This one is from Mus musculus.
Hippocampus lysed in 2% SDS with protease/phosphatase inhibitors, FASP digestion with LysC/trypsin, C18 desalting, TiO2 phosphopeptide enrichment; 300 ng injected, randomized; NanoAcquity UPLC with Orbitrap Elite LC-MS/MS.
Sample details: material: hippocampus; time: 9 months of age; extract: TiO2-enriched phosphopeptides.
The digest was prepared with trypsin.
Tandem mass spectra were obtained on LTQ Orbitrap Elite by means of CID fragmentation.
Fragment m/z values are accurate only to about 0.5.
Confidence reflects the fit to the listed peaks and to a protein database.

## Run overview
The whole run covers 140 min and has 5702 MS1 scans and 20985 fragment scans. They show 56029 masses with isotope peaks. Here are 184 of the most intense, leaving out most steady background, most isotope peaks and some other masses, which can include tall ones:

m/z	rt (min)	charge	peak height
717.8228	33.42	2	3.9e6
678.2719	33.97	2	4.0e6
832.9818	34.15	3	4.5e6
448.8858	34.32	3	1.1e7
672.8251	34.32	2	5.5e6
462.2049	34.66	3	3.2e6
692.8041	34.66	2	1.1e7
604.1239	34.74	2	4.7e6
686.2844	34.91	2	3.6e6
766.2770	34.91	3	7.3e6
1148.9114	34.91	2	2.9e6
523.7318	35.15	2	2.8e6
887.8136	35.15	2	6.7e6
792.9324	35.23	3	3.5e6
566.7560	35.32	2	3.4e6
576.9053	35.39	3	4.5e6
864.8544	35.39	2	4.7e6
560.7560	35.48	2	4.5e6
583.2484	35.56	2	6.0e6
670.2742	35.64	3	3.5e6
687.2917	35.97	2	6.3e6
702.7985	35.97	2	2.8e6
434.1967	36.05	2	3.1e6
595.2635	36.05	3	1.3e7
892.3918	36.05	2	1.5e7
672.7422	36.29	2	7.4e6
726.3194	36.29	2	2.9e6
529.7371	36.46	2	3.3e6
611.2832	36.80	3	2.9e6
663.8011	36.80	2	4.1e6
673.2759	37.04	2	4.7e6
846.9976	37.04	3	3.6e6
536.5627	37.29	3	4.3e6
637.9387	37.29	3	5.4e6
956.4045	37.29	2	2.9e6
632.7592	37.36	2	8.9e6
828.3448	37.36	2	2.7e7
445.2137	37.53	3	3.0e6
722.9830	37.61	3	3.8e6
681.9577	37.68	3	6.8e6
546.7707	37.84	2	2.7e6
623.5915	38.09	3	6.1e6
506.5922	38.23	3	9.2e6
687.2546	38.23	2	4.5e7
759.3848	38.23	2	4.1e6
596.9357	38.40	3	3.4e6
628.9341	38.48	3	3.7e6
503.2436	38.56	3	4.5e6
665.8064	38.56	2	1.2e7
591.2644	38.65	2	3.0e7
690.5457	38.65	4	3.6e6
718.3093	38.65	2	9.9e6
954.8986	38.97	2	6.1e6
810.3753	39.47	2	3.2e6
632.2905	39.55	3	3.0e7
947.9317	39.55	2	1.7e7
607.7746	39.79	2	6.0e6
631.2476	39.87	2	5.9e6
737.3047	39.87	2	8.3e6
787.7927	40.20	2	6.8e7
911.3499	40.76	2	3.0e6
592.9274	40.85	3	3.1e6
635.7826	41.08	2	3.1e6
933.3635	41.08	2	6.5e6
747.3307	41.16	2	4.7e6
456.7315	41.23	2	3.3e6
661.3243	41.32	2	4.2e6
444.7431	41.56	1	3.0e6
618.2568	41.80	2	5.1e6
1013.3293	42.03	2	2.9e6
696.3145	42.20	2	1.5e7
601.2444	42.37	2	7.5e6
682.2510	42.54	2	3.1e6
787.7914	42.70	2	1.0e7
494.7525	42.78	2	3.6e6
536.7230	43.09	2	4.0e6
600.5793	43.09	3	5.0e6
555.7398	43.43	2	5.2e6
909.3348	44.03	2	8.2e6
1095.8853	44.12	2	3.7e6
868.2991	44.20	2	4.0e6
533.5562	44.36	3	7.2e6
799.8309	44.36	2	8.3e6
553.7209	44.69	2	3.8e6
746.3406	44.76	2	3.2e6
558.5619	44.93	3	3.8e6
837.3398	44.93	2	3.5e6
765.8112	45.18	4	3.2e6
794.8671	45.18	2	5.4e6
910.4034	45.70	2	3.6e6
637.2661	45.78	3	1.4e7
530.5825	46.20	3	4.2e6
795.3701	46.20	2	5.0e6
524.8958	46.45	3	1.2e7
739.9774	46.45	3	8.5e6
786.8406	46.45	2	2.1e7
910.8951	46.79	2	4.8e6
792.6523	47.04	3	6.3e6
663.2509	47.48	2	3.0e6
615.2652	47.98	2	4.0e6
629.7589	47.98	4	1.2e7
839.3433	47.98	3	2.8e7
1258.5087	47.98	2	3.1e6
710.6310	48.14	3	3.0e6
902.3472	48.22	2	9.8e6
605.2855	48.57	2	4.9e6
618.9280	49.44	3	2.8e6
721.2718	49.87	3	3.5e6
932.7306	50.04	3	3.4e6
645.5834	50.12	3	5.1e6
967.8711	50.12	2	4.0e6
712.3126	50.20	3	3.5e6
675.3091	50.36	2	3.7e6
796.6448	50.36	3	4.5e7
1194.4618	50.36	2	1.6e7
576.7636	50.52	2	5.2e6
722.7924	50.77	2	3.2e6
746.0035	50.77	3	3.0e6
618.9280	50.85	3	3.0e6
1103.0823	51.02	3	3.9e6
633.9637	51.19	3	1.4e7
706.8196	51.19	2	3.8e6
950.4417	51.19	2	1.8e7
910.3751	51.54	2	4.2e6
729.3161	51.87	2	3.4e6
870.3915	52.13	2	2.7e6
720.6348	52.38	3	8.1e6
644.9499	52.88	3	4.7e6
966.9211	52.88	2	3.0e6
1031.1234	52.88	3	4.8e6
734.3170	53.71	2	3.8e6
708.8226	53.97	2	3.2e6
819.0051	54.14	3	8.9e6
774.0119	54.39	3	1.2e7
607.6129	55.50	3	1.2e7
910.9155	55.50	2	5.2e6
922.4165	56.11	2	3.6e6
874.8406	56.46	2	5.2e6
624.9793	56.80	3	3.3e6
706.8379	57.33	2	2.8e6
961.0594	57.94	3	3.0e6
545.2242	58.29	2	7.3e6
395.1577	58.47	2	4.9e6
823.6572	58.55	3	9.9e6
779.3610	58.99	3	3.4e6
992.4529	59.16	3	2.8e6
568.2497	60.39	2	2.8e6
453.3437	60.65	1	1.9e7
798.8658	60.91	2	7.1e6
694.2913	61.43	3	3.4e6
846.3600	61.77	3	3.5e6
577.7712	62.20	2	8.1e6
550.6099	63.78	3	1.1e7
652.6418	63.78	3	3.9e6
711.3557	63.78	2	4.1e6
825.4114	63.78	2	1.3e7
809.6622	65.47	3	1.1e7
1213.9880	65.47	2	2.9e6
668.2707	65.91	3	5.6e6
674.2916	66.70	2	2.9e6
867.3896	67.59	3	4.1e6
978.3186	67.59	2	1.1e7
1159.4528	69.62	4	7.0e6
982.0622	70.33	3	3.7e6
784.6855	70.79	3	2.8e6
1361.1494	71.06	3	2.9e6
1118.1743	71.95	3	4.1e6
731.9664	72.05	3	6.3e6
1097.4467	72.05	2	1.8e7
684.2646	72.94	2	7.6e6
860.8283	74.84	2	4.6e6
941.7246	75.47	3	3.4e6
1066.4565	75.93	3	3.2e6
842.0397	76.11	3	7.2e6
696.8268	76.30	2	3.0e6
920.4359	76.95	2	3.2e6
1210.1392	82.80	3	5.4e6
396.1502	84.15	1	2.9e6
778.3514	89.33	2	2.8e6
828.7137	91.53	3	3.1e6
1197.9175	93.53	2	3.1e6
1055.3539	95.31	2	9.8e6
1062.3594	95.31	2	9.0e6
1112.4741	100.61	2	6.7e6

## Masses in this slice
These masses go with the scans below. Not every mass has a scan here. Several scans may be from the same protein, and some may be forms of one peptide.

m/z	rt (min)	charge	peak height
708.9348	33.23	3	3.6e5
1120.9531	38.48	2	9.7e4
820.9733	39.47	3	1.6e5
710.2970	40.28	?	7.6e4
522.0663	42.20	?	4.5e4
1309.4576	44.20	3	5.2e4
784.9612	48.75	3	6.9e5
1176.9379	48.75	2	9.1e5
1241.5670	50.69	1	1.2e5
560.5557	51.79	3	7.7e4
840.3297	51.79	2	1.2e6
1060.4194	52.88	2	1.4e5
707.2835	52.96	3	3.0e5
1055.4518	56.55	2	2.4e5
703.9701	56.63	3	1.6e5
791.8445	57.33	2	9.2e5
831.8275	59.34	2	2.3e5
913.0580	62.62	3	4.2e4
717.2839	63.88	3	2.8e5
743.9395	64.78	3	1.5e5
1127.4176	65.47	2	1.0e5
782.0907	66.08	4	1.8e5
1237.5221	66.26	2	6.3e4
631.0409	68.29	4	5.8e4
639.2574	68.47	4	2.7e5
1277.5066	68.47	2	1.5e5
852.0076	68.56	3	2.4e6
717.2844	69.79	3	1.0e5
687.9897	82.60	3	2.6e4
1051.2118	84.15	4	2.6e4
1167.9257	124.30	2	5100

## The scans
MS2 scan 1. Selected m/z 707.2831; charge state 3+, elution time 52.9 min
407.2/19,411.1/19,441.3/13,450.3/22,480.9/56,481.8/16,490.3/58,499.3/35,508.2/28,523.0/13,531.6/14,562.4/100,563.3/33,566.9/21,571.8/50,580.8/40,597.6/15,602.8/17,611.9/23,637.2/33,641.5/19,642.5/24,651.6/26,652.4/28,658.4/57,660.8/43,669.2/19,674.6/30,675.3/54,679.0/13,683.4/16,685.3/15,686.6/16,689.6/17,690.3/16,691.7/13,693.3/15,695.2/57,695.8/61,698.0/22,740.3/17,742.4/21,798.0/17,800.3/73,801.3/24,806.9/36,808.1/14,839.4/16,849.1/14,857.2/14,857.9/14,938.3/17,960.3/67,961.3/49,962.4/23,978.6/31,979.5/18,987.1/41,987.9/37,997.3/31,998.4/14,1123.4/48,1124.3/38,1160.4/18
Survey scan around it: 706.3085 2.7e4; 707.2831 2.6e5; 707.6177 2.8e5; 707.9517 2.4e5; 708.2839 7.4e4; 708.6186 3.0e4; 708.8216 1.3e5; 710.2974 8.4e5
Candidate peptides:
#1 TTRS[+79.9663]PDTSAYC[+57.0215]YETMEK (65%)
#2 TTRSPDT[+79.9663]SAYC[+57.0215]YETMEK (15%)
#3 TT[+79.9663]RSPDTSAYC[+57.0215]YETMEK (10%)
Peak assignments for the first candidate: y3 407.2 | b9-H3PO4++ 450.3 | b9++ 499.3 | y4 508.2 | b10-H3PO4++ 531.6 | y8++ 562.4 | b10++ 580.8 | y9++ 597.6 | b11-H3PO4++ 611.9 | y5 637.2 | y10++ 641.5 | b11++ 660.8 | precursor-H3PO4+++ 674.6 | y11++ 691.7 | b12-H3PO4++ 693.3 | b12++ 742.4 | y13++ or b13-H2O++ 798.0 | y6 800.3 | y6 isotope 801.3 | b13++ 806.9 | b7 839.4 | b14++ 857.2 | b16-H3PO4++ 938.3 | y7 960.3 | y7 isotope 961.3 | b16++ 987.1 | b9 997.3 | b9 isotope 998.4 | y8 1123.4 | y8 isotope 1124.3 | b10 1160.4

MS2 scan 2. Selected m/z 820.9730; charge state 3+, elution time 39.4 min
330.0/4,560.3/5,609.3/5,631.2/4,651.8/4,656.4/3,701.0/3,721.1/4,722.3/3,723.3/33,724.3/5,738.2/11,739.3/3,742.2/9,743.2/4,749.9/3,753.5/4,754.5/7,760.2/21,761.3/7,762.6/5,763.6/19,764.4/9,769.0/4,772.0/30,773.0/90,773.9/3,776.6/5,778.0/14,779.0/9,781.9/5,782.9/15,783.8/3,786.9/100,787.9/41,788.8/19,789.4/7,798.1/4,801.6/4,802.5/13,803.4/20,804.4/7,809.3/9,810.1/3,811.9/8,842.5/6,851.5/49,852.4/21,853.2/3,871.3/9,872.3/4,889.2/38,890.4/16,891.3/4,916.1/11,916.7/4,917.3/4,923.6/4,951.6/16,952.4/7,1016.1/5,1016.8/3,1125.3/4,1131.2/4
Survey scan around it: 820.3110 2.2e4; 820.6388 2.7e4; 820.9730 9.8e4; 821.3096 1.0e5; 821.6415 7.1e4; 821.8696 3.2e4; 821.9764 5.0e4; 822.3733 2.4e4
Candidate peptides:
#1 AETEEAEEPEEDGEDNAS[+79.9663]GSASK (40%)
#2 AETEEAEEPEEDGEDNASGS[+79.9663]ASK (25%)
#3 AETEEAEEPEEDGEDNASGSAS[+79.9663]K (25%)
Peak assignments for the first candidate: y12++ 609.3 | b6 631.2 | y14++ 738.2 | b7-H2O 742.2 | b7-H2O isotope 743.2 | b7 760.2 | b7 isotope 761.3 | b14++ 773.0 | y15-H2O++ 778.0 | y15++ 786.9 | y16-H3PO4++ 802.5 | y16++ 851.5 | b8-H2O 871.3 | b8-H2O isotope 872.3 | b8 889.2 | b8 isotope 890.4 | y17++ or y9 916.1 | y18++ 951.6

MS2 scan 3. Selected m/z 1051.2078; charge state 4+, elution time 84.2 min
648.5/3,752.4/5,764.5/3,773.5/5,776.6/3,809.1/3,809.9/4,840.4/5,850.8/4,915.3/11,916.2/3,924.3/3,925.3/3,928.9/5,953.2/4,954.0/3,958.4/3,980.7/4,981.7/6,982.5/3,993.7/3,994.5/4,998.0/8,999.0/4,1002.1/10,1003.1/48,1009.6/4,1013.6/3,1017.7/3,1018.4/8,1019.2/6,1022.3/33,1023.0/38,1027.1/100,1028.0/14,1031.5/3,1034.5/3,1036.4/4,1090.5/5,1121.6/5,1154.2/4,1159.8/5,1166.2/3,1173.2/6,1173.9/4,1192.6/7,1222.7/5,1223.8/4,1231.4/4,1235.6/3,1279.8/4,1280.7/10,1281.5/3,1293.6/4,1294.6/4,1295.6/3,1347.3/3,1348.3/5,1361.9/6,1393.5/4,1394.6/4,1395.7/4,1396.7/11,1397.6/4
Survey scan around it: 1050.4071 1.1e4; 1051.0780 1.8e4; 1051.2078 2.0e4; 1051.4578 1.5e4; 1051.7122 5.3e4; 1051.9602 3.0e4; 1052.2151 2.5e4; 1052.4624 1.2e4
Candidate peptides:
#1 [-17.0265]-QS[+79.9663]PDHPTLGASVLHITENGPTEVDYS[+79.9663]PSDIQDSSLSHK (20%)
#2 [-17.0265]-QS[+79.9663]PDHPTLGASVLHITENGPTEVDYSPS[+79.9663]DIQDSSLSHK (10%)
#3 [-17.0265]-QS[+79.9663]PDHPTLGASVLHITENGPTEVDYSPSDIQDSSLS[+79.9663]HK (10%)
#4 [-17.0265]-QS[+79.9663]PDHPTLGASVLHITENGPTEVDYSPSDIQDSS[+79.9663]LSHK (10%)
Peak assignments for the first candidate: precursor-H3PO4++++ 1027.1 | y20++ 1121.6 | y23++ 1293.6

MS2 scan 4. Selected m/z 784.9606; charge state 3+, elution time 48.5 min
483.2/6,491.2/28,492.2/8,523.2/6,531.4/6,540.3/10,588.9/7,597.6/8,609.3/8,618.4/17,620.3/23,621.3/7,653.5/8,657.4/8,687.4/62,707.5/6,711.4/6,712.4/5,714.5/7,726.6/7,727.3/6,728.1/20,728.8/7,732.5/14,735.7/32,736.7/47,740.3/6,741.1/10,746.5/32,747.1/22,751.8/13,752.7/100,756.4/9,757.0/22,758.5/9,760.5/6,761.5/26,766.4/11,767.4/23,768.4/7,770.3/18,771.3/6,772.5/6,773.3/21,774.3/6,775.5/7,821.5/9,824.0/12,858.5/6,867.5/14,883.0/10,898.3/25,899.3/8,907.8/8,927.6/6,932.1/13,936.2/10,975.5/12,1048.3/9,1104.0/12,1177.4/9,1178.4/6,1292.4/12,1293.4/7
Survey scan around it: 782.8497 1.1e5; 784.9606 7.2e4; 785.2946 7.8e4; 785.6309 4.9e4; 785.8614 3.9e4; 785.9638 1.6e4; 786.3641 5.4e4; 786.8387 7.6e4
Candidate peptides:
#1 PENAAGS[+79.9663]PDEEDYDYESQEK (99%)
Peak assignments: b5 483.2 | y4 491.2 | y4 isotope 492.2 | b6-NH3 523.2 | y8++ 531.4 | b6 or b11-H3PO4++ 540.3 | b12-H3PO4++ 597.6 | b7-H3PO4 609.3 | y5 620.3 | y5 isotope 621.3 | y10++ 653.5 | b14-H3PO4++ 736.7 | precursor-H3PO4+++ 752.7 | y12-H2O++ or y6-NH3 766.4 | y12++ 775.5 | y13++ 824.0 | b15++ 867.5 | b16-H3PO4++ 883.0 | y7 898.3 | y7 isotope 899.3 | b16++ 932.1 | y15++ 936.2 | b17++ 975.5 | b10 1048.3 | b19++ 1104.0 | b11 1177.4 | b11 isotope 1178.4 | b12 1292.4 | b12 isotope 1293.4

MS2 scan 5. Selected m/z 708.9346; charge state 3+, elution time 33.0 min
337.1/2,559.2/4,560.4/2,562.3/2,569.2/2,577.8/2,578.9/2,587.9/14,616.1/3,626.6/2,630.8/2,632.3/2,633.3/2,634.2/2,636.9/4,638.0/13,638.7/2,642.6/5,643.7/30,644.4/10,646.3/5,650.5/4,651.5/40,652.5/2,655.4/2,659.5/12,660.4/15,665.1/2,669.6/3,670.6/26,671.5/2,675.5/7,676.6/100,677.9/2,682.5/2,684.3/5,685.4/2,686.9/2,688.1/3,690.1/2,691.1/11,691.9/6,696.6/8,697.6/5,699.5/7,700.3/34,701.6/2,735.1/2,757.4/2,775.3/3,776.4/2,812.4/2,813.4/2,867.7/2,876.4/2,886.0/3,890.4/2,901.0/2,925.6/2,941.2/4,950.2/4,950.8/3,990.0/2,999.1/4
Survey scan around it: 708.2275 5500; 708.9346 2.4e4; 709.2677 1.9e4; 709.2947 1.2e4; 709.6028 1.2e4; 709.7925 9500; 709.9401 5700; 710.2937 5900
Candidate peptides: unidentified

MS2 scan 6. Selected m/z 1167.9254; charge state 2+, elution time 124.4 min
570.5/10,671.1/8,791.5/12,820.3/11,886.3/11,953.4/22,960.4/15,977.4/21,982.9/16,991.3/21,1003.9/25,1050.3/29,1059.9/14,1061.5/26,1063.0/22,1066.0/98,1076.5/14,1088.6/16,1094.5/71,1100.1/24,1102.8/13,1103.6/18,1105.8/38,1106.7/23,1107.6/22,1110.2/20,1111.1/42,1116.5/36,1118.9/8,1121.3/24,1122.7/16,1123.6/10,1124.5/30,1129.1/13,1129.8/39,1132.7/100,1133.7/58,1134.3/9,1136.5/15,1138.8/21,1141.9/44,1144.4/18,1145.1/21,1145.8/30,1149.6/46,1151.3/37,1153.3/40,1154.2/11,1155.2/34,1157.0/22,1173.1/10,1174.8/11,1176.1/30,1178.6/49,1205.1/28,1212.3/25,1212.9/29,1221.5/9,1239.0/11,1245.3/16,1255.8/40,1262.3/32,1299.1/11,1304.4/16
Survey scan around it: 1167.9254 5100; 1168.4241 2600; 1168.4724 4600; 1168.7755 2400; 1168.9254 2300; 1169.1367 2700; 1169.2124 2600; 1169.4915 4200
Candidate peptides:
#1 FEDEGAGFEESS[+79.9663]ETGDYEEK (25%)
#2 FEDEGAGFEESSET[+79.9663]GDYEEK (15%)
#3 FEDEGAGFEES[+79.9663]SETGDYEEK (10%)
#4 FEDEGAGFEESSETGDY[+79.9663]EEK (10%)
Peak assignments for the first candidate: y8-NH3 953.4 | y19++ 1094.5 | precursor-H3PO4++ 1118.9

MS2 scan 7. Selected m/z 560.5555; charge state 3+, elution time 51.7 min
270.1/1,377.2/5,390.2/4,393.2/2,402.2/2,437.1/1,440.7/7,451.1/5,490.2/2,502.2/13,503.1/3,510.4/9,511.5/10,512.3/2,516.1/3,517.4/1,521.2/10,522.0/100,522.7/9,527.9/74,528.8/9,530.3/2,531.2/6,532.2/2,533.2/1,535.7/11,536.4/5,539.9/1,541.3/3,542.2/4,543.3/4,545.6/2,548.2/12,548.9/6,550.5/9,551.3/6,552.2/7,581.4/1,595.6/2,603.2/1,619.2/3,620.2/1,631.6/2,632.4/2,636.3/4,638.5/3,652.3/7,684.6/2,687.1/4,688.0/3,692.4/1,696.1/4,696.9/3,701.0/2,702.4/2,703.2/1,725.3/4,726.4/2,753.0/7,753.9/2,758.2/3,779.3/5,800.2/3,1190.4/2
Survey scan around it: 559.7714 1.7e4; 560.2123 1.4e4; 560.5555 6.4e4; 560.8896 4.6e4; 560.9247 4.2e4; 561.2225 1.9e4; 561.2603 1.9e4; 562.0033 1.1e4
Candidate peptides:
#1 T[+79.9663]PEDGGYTC[+57.0215]EITEK (99%)
Peak assignments: y3 377.2 | y7++ 440.7 | b8++ 451.1 | y4 490.2 | y8++ or b9-H2O++ 522.0 | precursor-H3PO4+++ 527.9 | b9++ 531.2 | y9++ 550.5 | y5 619.2 | y5 isotope 620.2 | b11++ 652.3 | b13-H2O++ 758.2 | y6 779.3 | b7 800.2 | b10 1190.4

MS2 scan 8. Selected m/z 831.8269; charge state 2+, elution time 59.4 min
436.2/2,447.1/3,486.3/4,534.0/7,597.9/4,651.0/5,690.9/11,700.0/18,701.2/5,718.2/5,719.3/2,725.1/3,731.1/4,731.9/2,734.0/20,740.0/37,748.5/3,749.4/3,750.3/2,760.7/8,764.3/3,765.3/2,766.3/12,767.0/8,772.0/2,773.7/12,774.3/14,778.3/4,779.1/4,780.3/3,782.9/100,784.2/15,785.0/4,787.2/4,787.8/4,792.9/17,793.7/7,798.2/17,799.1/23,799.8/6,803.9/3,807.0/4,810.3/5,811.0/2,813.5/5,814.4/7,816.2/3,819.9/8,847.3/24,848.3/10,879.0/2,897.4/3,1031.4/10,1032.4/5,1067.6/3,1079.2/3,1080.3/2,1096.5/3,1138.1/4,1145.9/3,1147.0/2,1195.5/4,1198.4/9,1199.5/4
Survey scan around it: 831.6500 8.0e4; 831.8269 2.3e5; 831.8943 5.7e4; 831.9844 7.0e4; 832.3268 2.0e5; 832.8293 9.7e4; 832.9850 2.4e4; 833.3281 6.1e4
Candidate peptides:
#1 S[+79.9663]PSLS[+79.9663]PSPPS[+79.9663]PIEK (60%)
#2 SPS[+79.9663]LS[+79.9663]PSPPS[+79.9663]PIEK (20%)
Peak assignments for the first candidate: b4-H2O 447.1 | y4 486.3 | b5-H3PO4 534.0 | y12-H2O++ 690.9 | y12++ 700.0 | b7-H3PO4 718.2 | b7-H3PO4 isotope 719.3 | y7-H3PO4 749.4 | precursor-H3PO4++ 782.9 | b7-H2O 798.2 | b7 816.2 | y7 847.3 | y7 isotope 848.3 | y9 1031.4 | y9 isotope 1032.4 | b10-H3PO4 1079.2 | b10-H3PO4 isotope 1080.3 | y10 1198.4 | y10 isotope 1199.5

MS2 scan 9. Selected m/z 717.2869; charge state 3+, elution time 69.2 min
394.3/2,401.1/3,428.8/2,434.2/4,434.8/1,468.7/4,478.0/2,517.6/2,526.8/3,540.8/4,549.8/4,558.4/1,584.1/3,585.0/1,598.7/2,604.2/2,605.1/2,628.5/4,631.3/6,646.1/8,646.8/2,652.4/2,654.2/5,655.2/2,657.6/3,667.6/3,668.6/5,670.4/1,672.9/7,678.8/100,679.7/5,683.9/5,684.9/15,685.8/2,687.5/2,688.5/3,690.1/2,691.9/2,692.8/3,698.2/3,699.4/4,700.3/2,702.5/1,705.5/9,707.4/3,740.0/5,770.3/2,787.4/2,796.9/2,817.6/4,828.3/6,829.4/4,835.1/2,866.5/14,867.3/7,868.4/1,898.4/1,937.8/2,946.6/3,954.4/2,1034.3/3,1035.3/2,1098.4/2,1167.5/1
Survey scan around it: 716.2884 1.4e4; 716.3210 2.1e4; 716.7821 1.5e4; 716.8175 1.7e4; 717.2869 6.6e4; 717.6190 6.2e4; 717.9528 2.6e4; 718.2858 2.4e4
Candidate peptides:
#1 EEC[+57.0215]PRPM[+15.9949]SIS[+79.9663]PPDFS[+79.9663]PK (60%)
#2 EEC[+57.0215]PRPM[+15.9949]S[+79.9663]ISPPDFS[+79.9663]PK (35%)
Peak assignments for the first candidate: b3-H2O 401.1 | y8-H3PO4++ 468.7 | b5-H2O 654.2 | b5-H2O isotope 655.2 | precursor-H3PO4+++ 684.9 | y14++ 866.5 | y8 1034.3 | y8 isotope 1035.3

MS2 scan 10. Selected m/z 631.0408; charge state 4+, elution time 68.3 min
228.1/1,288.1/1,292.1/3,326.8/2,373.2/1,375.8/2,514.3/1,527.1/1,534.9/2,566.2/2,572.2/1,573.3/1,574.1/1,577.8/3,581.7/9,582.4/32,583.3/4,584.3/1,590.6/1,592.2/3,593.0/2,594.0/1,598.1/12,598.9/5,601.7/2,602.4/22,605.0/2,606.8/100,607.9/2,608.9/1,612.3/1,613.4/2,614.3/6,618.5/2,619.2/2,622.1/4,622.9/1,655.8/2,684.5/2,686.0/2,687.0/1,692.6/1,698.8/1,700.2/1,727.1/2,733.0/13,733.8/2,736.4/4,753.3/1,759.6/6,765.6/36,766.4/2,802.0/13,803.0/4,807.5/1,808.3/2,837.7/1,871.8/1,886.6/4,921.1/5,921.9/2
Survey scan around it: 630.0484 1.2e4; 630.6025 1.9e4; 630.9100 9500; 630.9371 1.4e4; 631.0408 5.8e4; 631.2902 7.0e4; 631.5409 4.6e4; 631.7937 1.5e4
Candidate peptides:
#1 VQSLEGEKLS[+79.9663]PKS[+79.9663]DIS[+79.9663]PLTPR (45%)
#2 VQS[+79.9663]LEGEKLSPKS[+79.9663]DIS[+79.9663]PLTPR (20%)
#3 VQS[+79.9663]LEGEKLS[+79.9663]PKSDIS[+79.9663]PLTPR (20%)
Peak assignments for the first candidate: precursor-H3PO4++++ 606.8 | b6 614.3 | y11++ 686.0 | y19-H3PO4+++ 733.0 | y19+++ or y7-H3PO4 765.6 | y20-H2O+++ 802.0 | b15++ 886.6 | b16-H3PO4++ 921.1

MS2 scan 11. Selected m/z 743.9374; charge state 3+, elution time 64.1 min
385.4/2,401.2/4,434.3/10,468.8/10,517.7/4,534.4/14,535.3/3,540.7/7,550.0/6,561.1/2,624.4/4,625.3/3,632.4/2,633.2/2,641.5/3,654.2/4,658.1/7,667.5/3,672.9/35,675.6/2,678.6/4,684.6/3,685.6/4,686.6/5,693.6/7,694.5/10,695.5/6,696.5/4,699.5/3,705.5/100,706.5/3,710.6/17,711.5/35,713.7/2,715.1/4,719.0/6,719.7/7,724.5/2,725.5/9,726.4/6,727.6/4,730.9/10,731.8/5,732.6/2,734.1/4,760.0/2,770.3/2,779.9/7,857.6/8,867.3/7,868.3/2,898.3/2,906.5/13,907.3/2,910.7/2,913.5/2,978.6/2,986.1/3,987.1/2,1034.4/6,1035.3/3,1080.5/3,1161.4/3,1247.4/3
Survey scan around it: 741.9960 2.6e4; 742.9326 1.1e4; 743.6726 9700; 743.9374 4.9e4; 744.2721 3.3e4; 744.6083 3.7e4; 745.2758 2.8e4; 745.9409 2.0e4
Candidate peptides:
#1 EEC[+57.0215]PRPM[+15.9949]S[+79.9663]IS[+79.9663]PPDFS[+79.9663]PK (90%)
Peak assignments: y7++ 434.3 | y8-H3PO4++ 468.8 | y8++ 517.7 | b9-H3PO4++ 550.0 | b5-H2O 654.2 | y5 or b10-H2O++ 672.9 | precursor-H3PO4+++ 711.5 | b11++ or y12-H3PO4++ 730.9 | y6 770.3 | y7 867.3 | y7 isotope 868.3 | y14++ 906.5 | y8 1034.4 | y8 isotope 1035.3

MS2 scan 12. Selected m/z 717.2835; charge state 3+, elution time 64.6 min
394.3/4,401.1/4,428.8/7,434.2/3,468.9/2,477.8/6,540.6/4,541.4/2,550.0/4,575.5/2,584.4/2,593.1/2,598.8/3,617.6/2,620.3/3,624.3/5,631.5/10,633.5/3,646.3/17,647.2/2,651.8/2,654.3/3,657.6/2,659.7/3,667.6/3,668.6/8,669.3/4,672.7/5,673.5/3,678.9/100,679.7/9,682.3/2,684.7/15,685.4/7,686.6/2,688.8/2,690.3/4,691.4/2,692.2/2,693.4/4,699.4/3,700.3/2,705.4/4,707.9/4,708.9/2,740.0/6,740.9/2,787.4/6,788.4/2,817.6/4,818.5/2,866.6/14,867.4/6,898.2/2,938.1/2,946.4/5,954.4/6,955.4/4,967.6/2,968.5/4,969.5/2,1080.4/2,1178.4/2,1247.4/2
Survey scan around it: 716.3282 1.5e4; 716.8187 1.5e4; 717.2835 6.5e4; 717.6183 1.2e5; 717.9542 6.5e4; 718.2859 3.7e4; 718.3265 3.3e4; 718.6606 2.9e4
Compared with scan 11, this peptide measures about 79.96 Da lighter. Moved by the same mass, divided by the ion's charge: that scan's y6 to 690.3, y7 to 787.4, y8 to 954.4, y8++ to 477.8, y14++ to 866.6.
Candidate peptides:
#1 EEC[+57.0215]PRPM[+15.9949]S[+79.9663]IS[+79.9663]PPDFSPK (90%)
#2 EEC[+57.0215]PRPM[+15.9949]S[+79.9663]ISPPDFS[+79.9663]PK (10%)
Peak assignments for the first candidate: b3-H2O 401.1 | y8-H3PO4++ 428.8 | y8++ 477.8 | b9-H3PO4++ 550.0 | y15+++ 631.5 | b10-H3PO4++ 633.5 | b5-H2O 654.3 | precursor-H3PO4+++ 684.7 | y6 690.3 | y12++ 740.0 | y7 787.4 | y7 isotope 788.4 | y14++ 866.6 | y15++ 946.4 | y8 954.4 | y8 isotope 955.4

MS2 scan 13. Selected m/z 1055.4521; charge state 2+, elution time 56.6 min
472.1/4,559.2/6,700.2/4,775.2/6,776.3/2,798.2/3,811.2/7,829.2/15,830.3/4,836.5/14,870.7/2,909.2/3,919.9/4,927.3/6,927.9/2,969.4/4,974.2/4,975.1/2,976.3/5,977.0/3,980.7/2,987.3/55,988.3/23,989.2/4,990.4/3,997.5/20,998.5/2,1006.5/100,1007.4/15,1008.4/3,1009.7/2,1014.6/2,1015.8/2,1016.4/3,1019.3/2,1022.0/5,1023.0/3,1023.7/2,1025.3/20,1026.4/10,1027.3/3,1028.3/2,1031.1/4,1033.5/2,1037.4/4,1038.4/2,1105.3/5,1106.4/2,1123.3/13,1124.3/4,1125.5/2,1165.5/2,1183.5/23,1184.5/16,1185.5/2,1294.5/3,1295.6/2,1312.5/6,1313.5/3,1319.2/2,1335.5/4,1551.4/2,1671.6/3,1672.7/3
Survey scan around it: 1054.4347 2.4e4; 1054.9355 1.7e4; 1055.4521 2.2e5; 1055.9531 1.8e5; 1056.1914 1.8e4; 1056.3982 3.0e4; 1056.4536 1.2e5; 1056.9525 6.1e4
Candidate peptides:
#1 ASLS[+79.9663]PM[+15.9949]DEPVPDSESPVEK (98%)
Peak assignments: y4 472.1 | y5 559.2 | b7-H3PO4 700.2 | y7 775.2 | y7 isotope 776.3 | b7 798.2 | b8-H3PO4 829.2 | b8-H3PO4 isotope 830.3 | y15++ 836.5 | b8-H2O 909.2 | y16++ 919.9 | b8 927.3 | y9-H2O 969.4 | y17++ 976.3 | y9 987.3 | y9 isotope 988.3 | precursor-H3PO4++ 1006.5 | b10-H3PO4 1025.3 | b10-H3PO4 isotope 1026.4 | b10-H2O 1105.3 | b10-H2O isotope 1106.4 | b10 1123.3 | b10 isotope 1124.3 | y11-H2O 1165.5 | y11 1183.5 | y11 isotope 1184.5 | y12-H2O 1294.5 | y12 1312.5 | y12 isotope 1313.5 | b12 1335.5 | b14 1551.4 | y15 1671.6 | y15 isotope 1672.7

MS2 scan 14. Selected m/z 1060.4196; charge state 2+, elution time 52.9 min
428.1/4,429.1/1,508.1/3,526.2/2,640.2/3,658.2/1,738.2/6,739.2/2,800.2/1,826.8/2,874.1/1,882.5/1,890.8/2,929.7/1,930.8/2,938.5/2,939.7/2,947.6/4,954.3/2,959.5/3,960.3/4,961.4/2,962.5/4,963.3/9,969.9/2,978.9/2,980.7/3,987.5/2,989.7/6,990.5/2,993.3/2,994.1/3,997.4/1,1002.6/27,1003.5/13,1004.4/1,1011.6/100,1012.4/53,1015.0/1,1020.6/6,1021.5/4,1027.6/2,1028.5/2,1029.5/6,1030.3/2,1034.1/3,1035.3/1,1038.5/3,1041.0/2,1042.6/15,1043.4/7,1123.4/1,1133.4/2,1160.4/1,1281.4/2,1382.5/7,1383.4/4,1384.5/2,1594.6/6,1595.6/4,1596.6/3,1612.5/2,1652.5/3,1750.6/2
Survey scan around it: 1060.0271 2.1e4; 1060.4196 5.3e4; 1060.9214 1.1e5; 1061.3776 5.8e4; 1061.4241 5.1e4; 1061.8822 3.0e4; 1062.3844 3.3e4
Candidate peptides:
#1 TTRS[+79.9663]PDTSAYC[+57.0215]YETMEK (85%)
#2 T[+79.9663]TRSPDTSAYC[+57.0215]YETMEK (10%)
Peak assignments for the first candidate: b4-H3PO4 428.1 | b4-H3PO4 isotope 429.1 | b4 526.2 | b6-H3PO4 640.2 | b6 738.2 | b6 isotope 739.2 | b16-H3PO4++ 938.5 | y15++ 959.5 | y7 960.3 | y7 isotope 961.4 | b9 997.4 | precursor-H3PO4++ 1011.6 | b10 1160.4 | y10 1281.4 | y11 1382.5 | y11 isotope 1383.4 | b13 1612.5

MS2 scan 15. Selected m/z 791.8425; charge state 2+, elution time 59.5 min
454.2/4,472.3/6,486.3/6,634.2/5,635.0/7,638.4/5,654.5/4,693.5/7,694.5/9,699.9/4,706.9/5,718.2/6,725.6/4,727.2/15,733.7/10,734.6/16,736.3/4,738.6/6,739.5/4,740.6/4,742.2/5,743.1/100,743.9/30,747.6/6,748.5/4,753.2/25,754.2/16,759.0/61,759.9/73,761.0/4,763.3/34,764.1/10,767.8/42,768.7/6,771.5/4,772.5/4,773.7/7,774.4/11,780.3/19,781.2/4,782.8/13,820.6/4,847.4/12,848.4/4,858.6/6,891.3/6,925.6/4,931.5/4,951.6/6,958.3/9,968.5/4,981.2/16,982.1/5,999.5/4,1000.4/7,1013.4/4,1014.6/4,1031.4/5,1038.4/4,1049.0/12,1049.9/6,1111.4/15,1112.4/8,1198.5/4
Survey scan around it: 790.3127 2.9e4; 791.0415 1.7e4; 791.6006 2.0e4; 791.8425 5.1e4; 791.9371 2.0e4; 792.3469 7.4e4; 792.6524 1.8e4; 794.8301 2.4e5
Candidate peptides:
#1 SPSLSPS[+79.9663]PPS[+79.9663]PIEK (70%)
#2 SPSLS[+79.9663]PSPPS[+79.9663]PIEK (20%)
Peak assignments for the first candidate: b5-H2O 454.2 | b5 472.3 | y4 486.3 | b7-H3PO4 638.4 | b7-H2O 718.2 | b7 736.3 | precursor-H3PO4++ 743.1 | precursor-H2O++ 782.8 | y7 847.4 | y7 isotope 848.4 | b10-H3PO4 999.5 | y9-H3PO4 1013.4 | y9 1111.4 | y9 isotope 1112.4 | y10 1198.5

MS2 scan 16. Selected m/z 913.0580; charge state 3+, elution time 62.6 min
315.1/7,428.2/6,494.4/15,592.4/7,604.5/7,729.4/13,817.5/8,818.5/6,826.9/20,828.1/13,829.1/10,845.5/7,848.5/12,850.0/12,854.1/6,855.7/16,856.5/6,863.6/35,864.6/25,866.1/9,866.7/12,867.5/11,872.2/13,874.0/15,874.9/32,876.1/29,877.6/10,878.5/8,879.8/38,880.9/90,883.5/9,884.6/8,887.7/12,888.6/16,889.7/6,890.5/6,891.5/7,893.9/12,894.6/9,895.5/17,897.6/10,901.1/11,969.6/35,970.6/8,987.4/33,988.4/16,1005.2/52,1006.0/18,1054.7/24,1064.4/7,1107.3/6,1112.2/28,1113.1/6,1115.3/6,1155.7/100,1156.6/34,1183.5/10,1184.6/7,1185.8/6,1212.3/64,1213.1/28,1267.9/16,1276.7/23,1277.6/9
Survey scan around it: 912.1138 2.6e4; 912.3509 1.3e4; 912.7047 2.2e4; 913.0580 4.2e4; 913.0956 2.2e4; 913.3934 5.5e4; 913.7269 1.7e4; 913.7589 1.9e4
Candidate peptides:
#1 DENERASLS[+79.9663]PMDEPVPDSESPVEK (40%)
#2 DENERAS[+79.9663]LSPMDEPVPDSESPVEK (20%)
Peak assignments for the first candidate: y9++ 494.4 | y11++ 592.4 | b14-H2O++ 817.5 | y23+++ 874.9 | y8 890.5 | y9 987.4 | y9 isotope 988.4 | b9-H2O 1064.4 | y11 1183.5 | y11 isotope 1184.6

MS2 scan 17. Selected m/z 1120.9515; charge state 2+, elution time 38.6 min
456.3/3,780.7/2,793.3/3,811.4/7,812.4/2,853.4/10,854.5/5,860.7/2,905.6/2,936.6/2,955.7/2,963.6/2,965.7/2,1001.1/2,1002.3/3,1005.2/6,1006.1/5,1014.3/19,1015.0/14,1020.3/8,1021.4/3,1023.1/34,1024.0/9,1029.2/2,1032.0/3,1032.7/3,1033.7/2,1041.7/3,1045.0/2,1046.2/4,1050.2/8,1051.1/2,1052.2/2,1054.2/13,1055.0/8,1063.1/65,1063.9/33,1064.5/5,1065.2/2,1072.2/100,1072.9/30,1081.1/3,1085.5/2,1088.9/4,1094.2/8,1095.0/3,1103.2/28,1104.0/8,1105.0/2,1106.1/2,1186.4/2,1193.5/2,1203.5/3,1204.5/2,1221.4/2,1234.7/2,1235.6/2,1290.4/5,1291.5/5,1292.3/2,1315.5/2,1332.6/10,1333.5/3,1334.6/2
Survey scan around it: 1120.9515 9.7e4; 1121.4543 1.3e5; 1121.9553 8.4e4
Candidate peptides:
#1 DSLSTHTS[+79.9663]PSQS[+79.9663]PNSVHGSR (30%)
#2 DSLS[+79.9663]THTSPSQS[+79.9663]PNSVHGSR (30%)
#3 DSLST[+79.9663]HTSPSQS[+79.9663]PNSVHGSR (10%)
#4 DS[+79.9663]LSTHTSPSQS[+79.9663]PNSVHGSR (10%)
Peak assignments for the first candidate: y4 456.3 | b8-H3PO4 811.4 | b8-H3PO4 isotope 812.4 | y8 853.4 | y8 isotope 854.5 | y9-H2O 1002.3 | y19-H3PO4++ 1014.3 | y9 1020.3 | y9 isotope 1021.4 | y10-H3PO4 1050.2 | y10-H3PO4 isotope 1051.1 | y19++ 1063.1 | precursor-H3PO4++ 1072.2 | b11-H2O 1203.5 | b11 1221.4 | b12-H3PO4 1290.4 | y12 1332.6 | y12 isotope 1333.5

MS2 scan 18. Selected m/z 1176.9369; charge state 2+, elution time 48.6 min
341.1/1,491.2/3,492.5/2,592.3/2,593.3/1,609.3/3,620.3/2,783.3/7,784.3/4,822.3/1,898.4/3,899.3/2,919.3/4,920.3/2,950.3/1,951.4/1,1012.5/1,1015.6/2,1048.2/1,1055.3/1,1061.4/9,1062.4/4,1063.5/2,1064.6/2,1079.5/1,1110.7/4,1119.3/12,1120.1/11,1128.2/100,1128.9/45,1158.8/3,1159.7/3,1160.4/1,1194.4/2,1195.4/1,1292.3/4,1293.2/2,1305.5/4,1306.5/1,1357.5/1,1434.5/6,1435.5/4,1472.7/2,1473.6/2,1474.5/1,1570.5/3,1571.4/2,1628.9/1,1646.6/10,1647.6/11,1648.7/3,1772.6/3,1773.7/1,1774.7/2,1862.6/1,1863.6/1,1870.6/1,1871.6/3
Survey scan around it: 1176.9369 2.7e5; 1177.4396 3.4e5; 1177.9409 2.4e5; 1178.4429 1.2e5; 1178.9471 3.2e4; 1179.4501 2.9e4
The same neutral mass as scan 4, in a different charge state and at about the same time. Shared peaks include that scan's b12, y4, y5 and y7.
Candidate peptides:
#1 PENAAGS[+79.9663]PDEEDYDYESQEK (99%)
Peak assignments: b3 341.1 | y4 491.2 | b7-H3PO4 609.3 | y5 620.3 | y6 783.3 | y6 isotope 784.3 | y7 898.4 | y7 isotope 899.3 | b9 919.3 | b9 isotope 920.3 | b10-H3PO4 950.3 | y8 1061.4 | y8 isotope 1062.4 | y19-H2O++ 1119.3 | precursor-H3PO4++ 1128.2 | b12-H3PO4 1194.4 | b12-H3PO4 isotope 1195.4 | b12 1292.3 | b12 isotope 1293.2 | y10 1305.5 | y10 isotope 1306.5 | b13-H3PO4 1357.5 | y11 1434.5 | y11 isotope 1435.5 | b14 1570.5 | b14 isotope 1571.4 | y13 1646.6 | y13 isotope 1647.6 | y15-H3PO4 1772.6 | y15-H3PO4 isotope 1773.7 | b16 1862.6 | b16 isotope 1863.6

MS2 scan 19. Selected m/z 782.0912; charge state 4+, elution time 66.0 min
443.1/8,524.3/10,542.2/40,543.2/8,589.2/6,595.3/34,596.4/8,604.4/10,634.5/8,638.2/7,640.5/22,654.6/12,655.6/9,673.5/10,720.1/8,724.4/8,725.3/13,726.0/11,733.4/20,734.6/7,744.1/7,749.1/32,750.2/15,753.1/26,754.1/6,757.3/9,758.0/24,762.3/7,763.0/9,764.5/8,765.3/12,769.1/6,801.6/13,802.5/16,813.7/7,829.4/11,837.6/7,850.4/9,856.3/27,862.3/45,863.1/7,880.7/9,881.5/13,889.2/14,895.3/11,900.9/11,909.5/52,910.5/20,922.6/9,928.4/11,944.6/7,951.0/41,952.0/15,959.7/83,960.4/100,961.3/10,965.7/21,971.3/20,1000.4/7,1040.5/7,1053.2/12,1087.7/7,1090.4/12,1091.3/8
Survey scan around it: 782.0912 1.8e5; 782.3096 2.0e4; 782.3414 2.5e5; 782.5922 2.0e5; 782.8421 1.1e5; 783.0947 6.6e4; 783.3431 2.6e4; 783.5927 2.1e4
Candidate peptides:
#1 TLEVVS[+79.9663]PSQSVTGSAGHT[+79.9663]PYYQSPTDEK (30%)
#2 TLEVVS[+79.9663]PSQSVTGSAGHTPYYQS[+79.9663]PTDEK (25%)
#3 TLEVVS[+79.9663]PSQSVTGS[+79.9663]AGHTPYYQSPTDEK (10%)
#4 TLEVVSPS[+79.9663]QSVTGSAGHT[+79.9663]PYYQSPTDEK (5%)
Peak assignments for the first candidate: b4 443.1 | b5-H2O 524.3 | b5 542.2 | b5 isotope 543.2 | y5 589.2 | y17+++ 640.5 | y18+++ 673.5 | precursor-H3PO4++++ 758.0 | y14++ 837.6 | y23+++ 862.3 | y16++ 909.5 | y25+++ 928.4 | y17++ 959.7 | y26+++ 971.3 | y18-H2O++ 1000.4 | y19++ 1053.2 | b10-H2O 1090.4 | b10-H2O isotope 1091.3

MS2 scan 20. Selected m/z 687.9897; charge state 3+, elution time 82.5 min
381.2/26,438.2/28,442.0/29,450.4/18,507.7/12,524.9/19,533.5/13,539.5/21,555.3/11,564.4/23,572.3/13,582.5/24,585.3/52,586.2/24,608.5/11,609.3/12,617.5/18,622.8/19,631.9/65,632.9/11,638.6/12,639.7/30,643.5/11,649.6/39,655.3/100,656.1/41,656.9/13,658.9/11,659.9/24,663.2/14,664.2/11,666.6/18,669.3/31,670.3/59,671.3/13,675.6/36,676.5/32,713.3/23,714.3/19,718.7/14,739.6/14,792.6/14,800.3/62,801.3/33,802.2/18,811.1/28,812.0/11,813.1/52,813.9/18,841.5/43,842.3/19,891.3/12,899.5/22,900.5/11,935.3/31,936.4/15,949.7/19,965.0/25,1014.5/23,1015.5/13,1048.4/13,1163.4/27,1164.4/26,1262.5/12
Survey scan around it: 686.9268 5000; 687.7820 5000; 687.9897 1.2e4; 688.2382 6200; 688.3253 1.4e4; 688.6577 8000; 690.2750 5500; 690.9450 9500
Candidate peptides:
#1 LGGDVS[+79.9663]PTQIDVSQFGSFK (80%)
#2 LGGDVSPT[+79.9663]QIDVSQFGSFK (20%)
Peak assignments for the first candidate: y3 381.2 | y4 438.2 | y9++ 507.7 | b10++ 524.9 | b11-H3PO4++ 533.5 | y10++ 564.4 | b11++ 582.5 | y5 585.3 | y5 isotope 586.2 | b12-H2O++ 622.8 | b12++ 631.9 | precursor-H3PO4+++ 655.3 | b13++ 675.6 | y6 713.3 | b16-H3PO4++ 792.6 | y7 800.3 | y7 isotope 801.3 | y14++ 811.1 | b15++ 813.1 | b16++ 841.5 | y8 899.5 | y8 isotope 900.5 | b9 935.3 | b9 isotope 936.4 | y9 1014.5 | y9 isotope 1015.5 | b10 1048.4 | b11 1163.4 | b12 1262.5

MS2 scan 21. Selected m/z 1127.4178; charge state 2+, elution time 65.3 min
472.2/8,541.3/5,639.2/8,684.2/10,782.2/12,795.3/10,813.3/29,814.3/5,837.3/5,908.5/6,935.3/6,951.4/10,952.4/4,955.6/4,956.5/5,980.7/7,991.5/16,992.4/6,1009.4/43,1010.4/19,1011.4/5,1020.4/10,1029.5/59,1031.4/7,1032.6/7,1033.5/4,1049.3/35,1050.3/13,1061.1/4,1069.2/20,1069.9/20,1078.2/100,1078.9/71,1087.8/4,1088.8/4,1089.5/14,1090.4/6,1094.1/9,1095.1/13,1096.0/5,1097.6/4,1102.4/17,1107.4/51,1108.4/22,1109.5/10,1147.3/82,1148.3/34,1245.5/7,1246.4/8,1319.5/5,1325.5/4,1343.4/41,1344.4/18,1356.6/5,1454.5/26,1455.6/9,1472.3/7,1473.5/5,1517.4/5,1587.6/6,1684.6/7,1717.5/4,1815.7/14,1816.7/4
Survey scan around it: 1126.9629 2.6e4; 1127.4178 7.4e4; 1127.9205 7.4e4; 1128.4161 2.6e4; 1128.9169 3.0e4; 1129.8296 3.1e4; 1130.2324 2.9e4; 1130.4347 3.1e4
Against scan 13, the neutral mass is about 143.93 Da heavier. Shared peaks include that scan's y4. Moved by the same mass, divided by the ion's charge: scan 13's y15 to 1815.7, y15++ to 908.5.
Candidate peptides:
#1 ASLS[+79.9663]PMDEPVPDS[+79.9663]ES[+79.9663]PVEK (75%)
#2 AS[+79.9663]LSPMDEPVPDS[+79.9663]ES[+79.9663]PVEK (20%)
Peak assignments for the first candidate: y4 472.2 | y5-H3PO4 541.3 | b7-H3PO4 684.2 | b7 782.2 | b8-H3PO4 813.3 | b8-H3PO4 isotope 814.3 | y7-H3PO4 837.3 | y15++ 908.5 | y7 935.3 | b10-H3PO4 1009.4 | b10-H3PO4 isotope 1010.4 | y9-H3PO4 1049.3 | y8 1050.3 | precursor-H3PO4++ 1078.2 | b10-H2O 1089.5 | b10-H2O isotope 1090.4 | b10 1107.4 | b10 isotope 1108.4 | y9 1147.3 | y9 isotope 1148.3 | y11-H3PO4 1245.5 | y10 1246.4 | b12 1319.5 | y11-H2O 1325.5 | y11 1343.4 | y11 isotope 1344.4 | y12-H2O 1454.5 | y12-H2O isotope 1455.6 | b14-H3PO4 1517.4 | y13 1587.6 | b15-H3PO4 1684.6 | y15-H3PO4 1717.5 | y15 1815.7 | y15 isotope 1816.7

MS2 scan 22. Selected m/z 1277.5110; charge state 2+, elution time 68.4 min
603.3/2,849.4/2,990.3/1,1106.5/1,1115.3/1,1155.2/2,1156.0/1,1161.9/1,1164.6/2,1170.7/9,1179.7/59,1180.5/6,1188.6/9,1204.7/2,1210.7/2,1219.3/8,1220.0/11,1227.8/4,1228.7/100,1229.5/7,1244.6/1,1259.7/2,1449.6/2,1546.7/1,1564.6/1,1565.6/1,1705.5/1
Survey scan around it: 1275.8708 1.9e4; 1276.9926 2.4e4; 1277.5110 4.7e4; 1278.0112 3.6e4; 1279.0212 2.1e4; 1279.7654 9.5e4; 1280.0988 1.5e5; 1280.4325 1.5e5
Candidate peptides:
#1 RES[+79.9663]VVS[+79.9663]GDDRAEEDMDDVLEK (90%)
Peak assignments: y5 603.3 | y7 849.4 | b8 990.3 | precursor-H3PO4++ 1228.7 | y13-H2O 1546.7

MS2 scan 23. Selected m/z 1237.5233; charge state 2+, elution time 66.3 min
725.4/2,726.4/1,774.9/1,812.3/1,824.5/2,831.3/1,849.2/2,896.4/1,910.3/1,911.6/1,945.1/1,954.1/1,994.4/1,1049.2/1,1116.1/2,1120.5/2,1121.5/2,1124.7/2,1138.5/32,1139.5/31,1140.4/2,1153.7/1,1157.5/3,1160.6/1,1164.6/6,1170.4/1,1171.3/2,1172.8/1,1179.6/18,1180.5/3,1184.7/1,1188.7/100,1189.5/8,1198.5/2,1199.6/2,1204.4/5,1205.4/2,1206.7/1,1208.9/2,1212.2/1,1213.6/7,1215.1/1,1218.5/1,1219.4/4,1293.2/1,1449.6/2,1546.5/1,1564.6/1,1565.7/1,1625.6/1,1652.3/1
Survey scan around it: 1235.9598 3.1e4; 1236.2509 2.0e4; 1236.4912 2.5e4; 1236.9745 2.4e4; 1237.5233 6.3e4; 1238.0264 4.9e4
Candidate peptides:
#1 RESVVS[+79.9663]GDDRAEEDMDDVLEK (50%)
#2 RES[+79.9663]VVSGDDRAEEDMDDVLEK (40%)
Peak assignments for the first candidate: y12++ 725.4 | precursor-H3PO4++ 1188.7 | y10-H2O 1204.4 | y10-H2O isotope 1205.4

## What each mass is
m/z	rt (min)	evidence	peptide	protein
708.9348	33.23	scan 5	unlabelled	-
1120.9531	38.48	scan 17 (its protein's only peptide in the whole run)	DSLSTHTS[+79.9663]PSQS[+79.9663]PNSVHGSR (only a guess)	Rbsn, if the peptide is right (rests on one peptide)
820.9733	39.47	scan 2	AETEEAEEPEEDGEDNAS[+79.9663]GSASK (site uncertain)	Map1b
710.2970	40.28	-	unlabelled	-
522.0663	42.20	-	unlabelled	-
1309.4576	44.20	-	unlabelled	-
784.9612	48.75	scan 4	PENAAGS[+79.9663]PDEEDYDYESQEK	Map1b
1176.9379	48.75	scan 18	PENAAGS[+79.9663]PDEEDYDYESQEK	Map1b
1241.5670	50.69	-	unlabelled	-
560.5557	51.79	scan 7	T[+79.9663]PEDGGYTC[+57.0215]EITEK	Map1b
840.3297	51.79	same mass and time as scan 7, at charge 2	T[+79.9663]PEDGGYTC[+57.0215]EITEK	Map1b
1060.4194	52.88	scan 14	TTRS[+79.9663]PDTSAYC[+57.0215]YETMEK (site uncertain)	Map1b
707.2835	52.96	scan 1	TTRS[+79.9663]PDTSAYC[+57.0215]YETMEK (site uncertain)	Map1b
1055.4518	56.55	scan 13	ASLS[+79.9663]PM[+15.9949]DEPVPDSESPVEK	Map1b
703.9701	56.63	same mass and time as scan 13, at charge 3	ASLS[+79.9663]PM[+15.9949]DEPVPDSESPVEK	Map1b
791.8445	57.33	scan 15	SPSLSPS[+79.9663]PPS[+79.9663]PIEK (site uncertain)	Map1b
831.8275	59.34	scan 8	S[+79.9663]PSLS[+79.9663]PSPPS[+79.9663]PIEK (uncertain)	Map1b, if the peptide is right
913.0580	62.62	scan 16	DENERASLS[+79.9663]PMDEPVPDSESPVEK (only a guess)	Map1b, if the peptide is right
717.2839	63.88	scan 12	EEC[+57.0215]PRPM[+15.9949]S[+79.9663]IS[+79.9663]PPDFSPK (site uncertain)	Map1b
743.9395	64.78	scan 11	EEC[+57.0215]PRPM[+15.9949]S[+79.9663]IS[+79.9663]PPDFS[+79.9663]PK	Map1b
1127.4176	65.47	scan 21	ASLS[+79.9663]PMDEPVPDS[+79.9663]ES[+79.9663]PVEK (site uncertain)	Map1b
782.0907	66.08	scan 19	TLEVVS[+79.9663]PSQSVTGSAGHT[+79.9663]PYYQSPTDEK (only a guess)	Map1b, if the peptide is right
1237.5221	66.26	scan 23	RESVVS[+79.9663]GDDRAEEDMDDVLEK (site uncertain)	Map1b
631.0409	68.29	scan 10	VQSLEGEKLS[+79.9663]PKS[+79.9663]DIS[+79.9663]PLTPR (site uncertain)	Map1b
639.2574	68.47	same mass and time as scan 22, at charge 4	RES[+79.9663]VVS[+79.9663]GDDRAEEDMDDVLEK	Map1b
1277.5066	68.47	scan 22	RES[+79.9663]VVS[+79.9663]GDDRAEEDMDDVLEK	Map1b
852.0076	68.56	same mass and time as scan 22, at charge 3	RES[+79.9663]VVS[+79.9663]GDDRAEEDMDDVLEK	Map1b
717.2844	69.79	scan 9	EEC[+57.0215]PRPM[+15.9949]SIS[+79.9663]PPDFS[+79.9663]PK (site uncertain)	Map1b
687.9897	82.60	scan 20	LGGDVS[+79.9663]PTQIDVSQFGSFK (site uncertain)	Map1b
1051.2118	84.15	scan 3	[-17.0265]-QS[+79.9663]PDHPTLGASVLHITENGPTEVDYS[+79.9663]PSDIQDSSLSHK (only a guess)	Map1b, if the peptide is right
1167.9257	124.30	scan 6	FEDEGAGFEESS[+79.9663]ETGDYEEK (only a guess)	Map1b, if the peptide is right

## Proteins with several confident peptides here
- Scans 1, 2, 4, 7, 9, 10, 11, 12, 13, 14, 15, 18, 20, 21, 22 and 23: 10 peptides of Microtubule-associated protein 1B (Map1b, P14873). These scans cover residues 943-965, 987-1007, 1251-1264, 1370-1388, 1492-1510, 1607-1623, 1766-1786, 1871-1890, 1928-1941 and 2027-2043 of its 2464 residues. Scans 3, 6, 8, 16 and 19 may belong here too.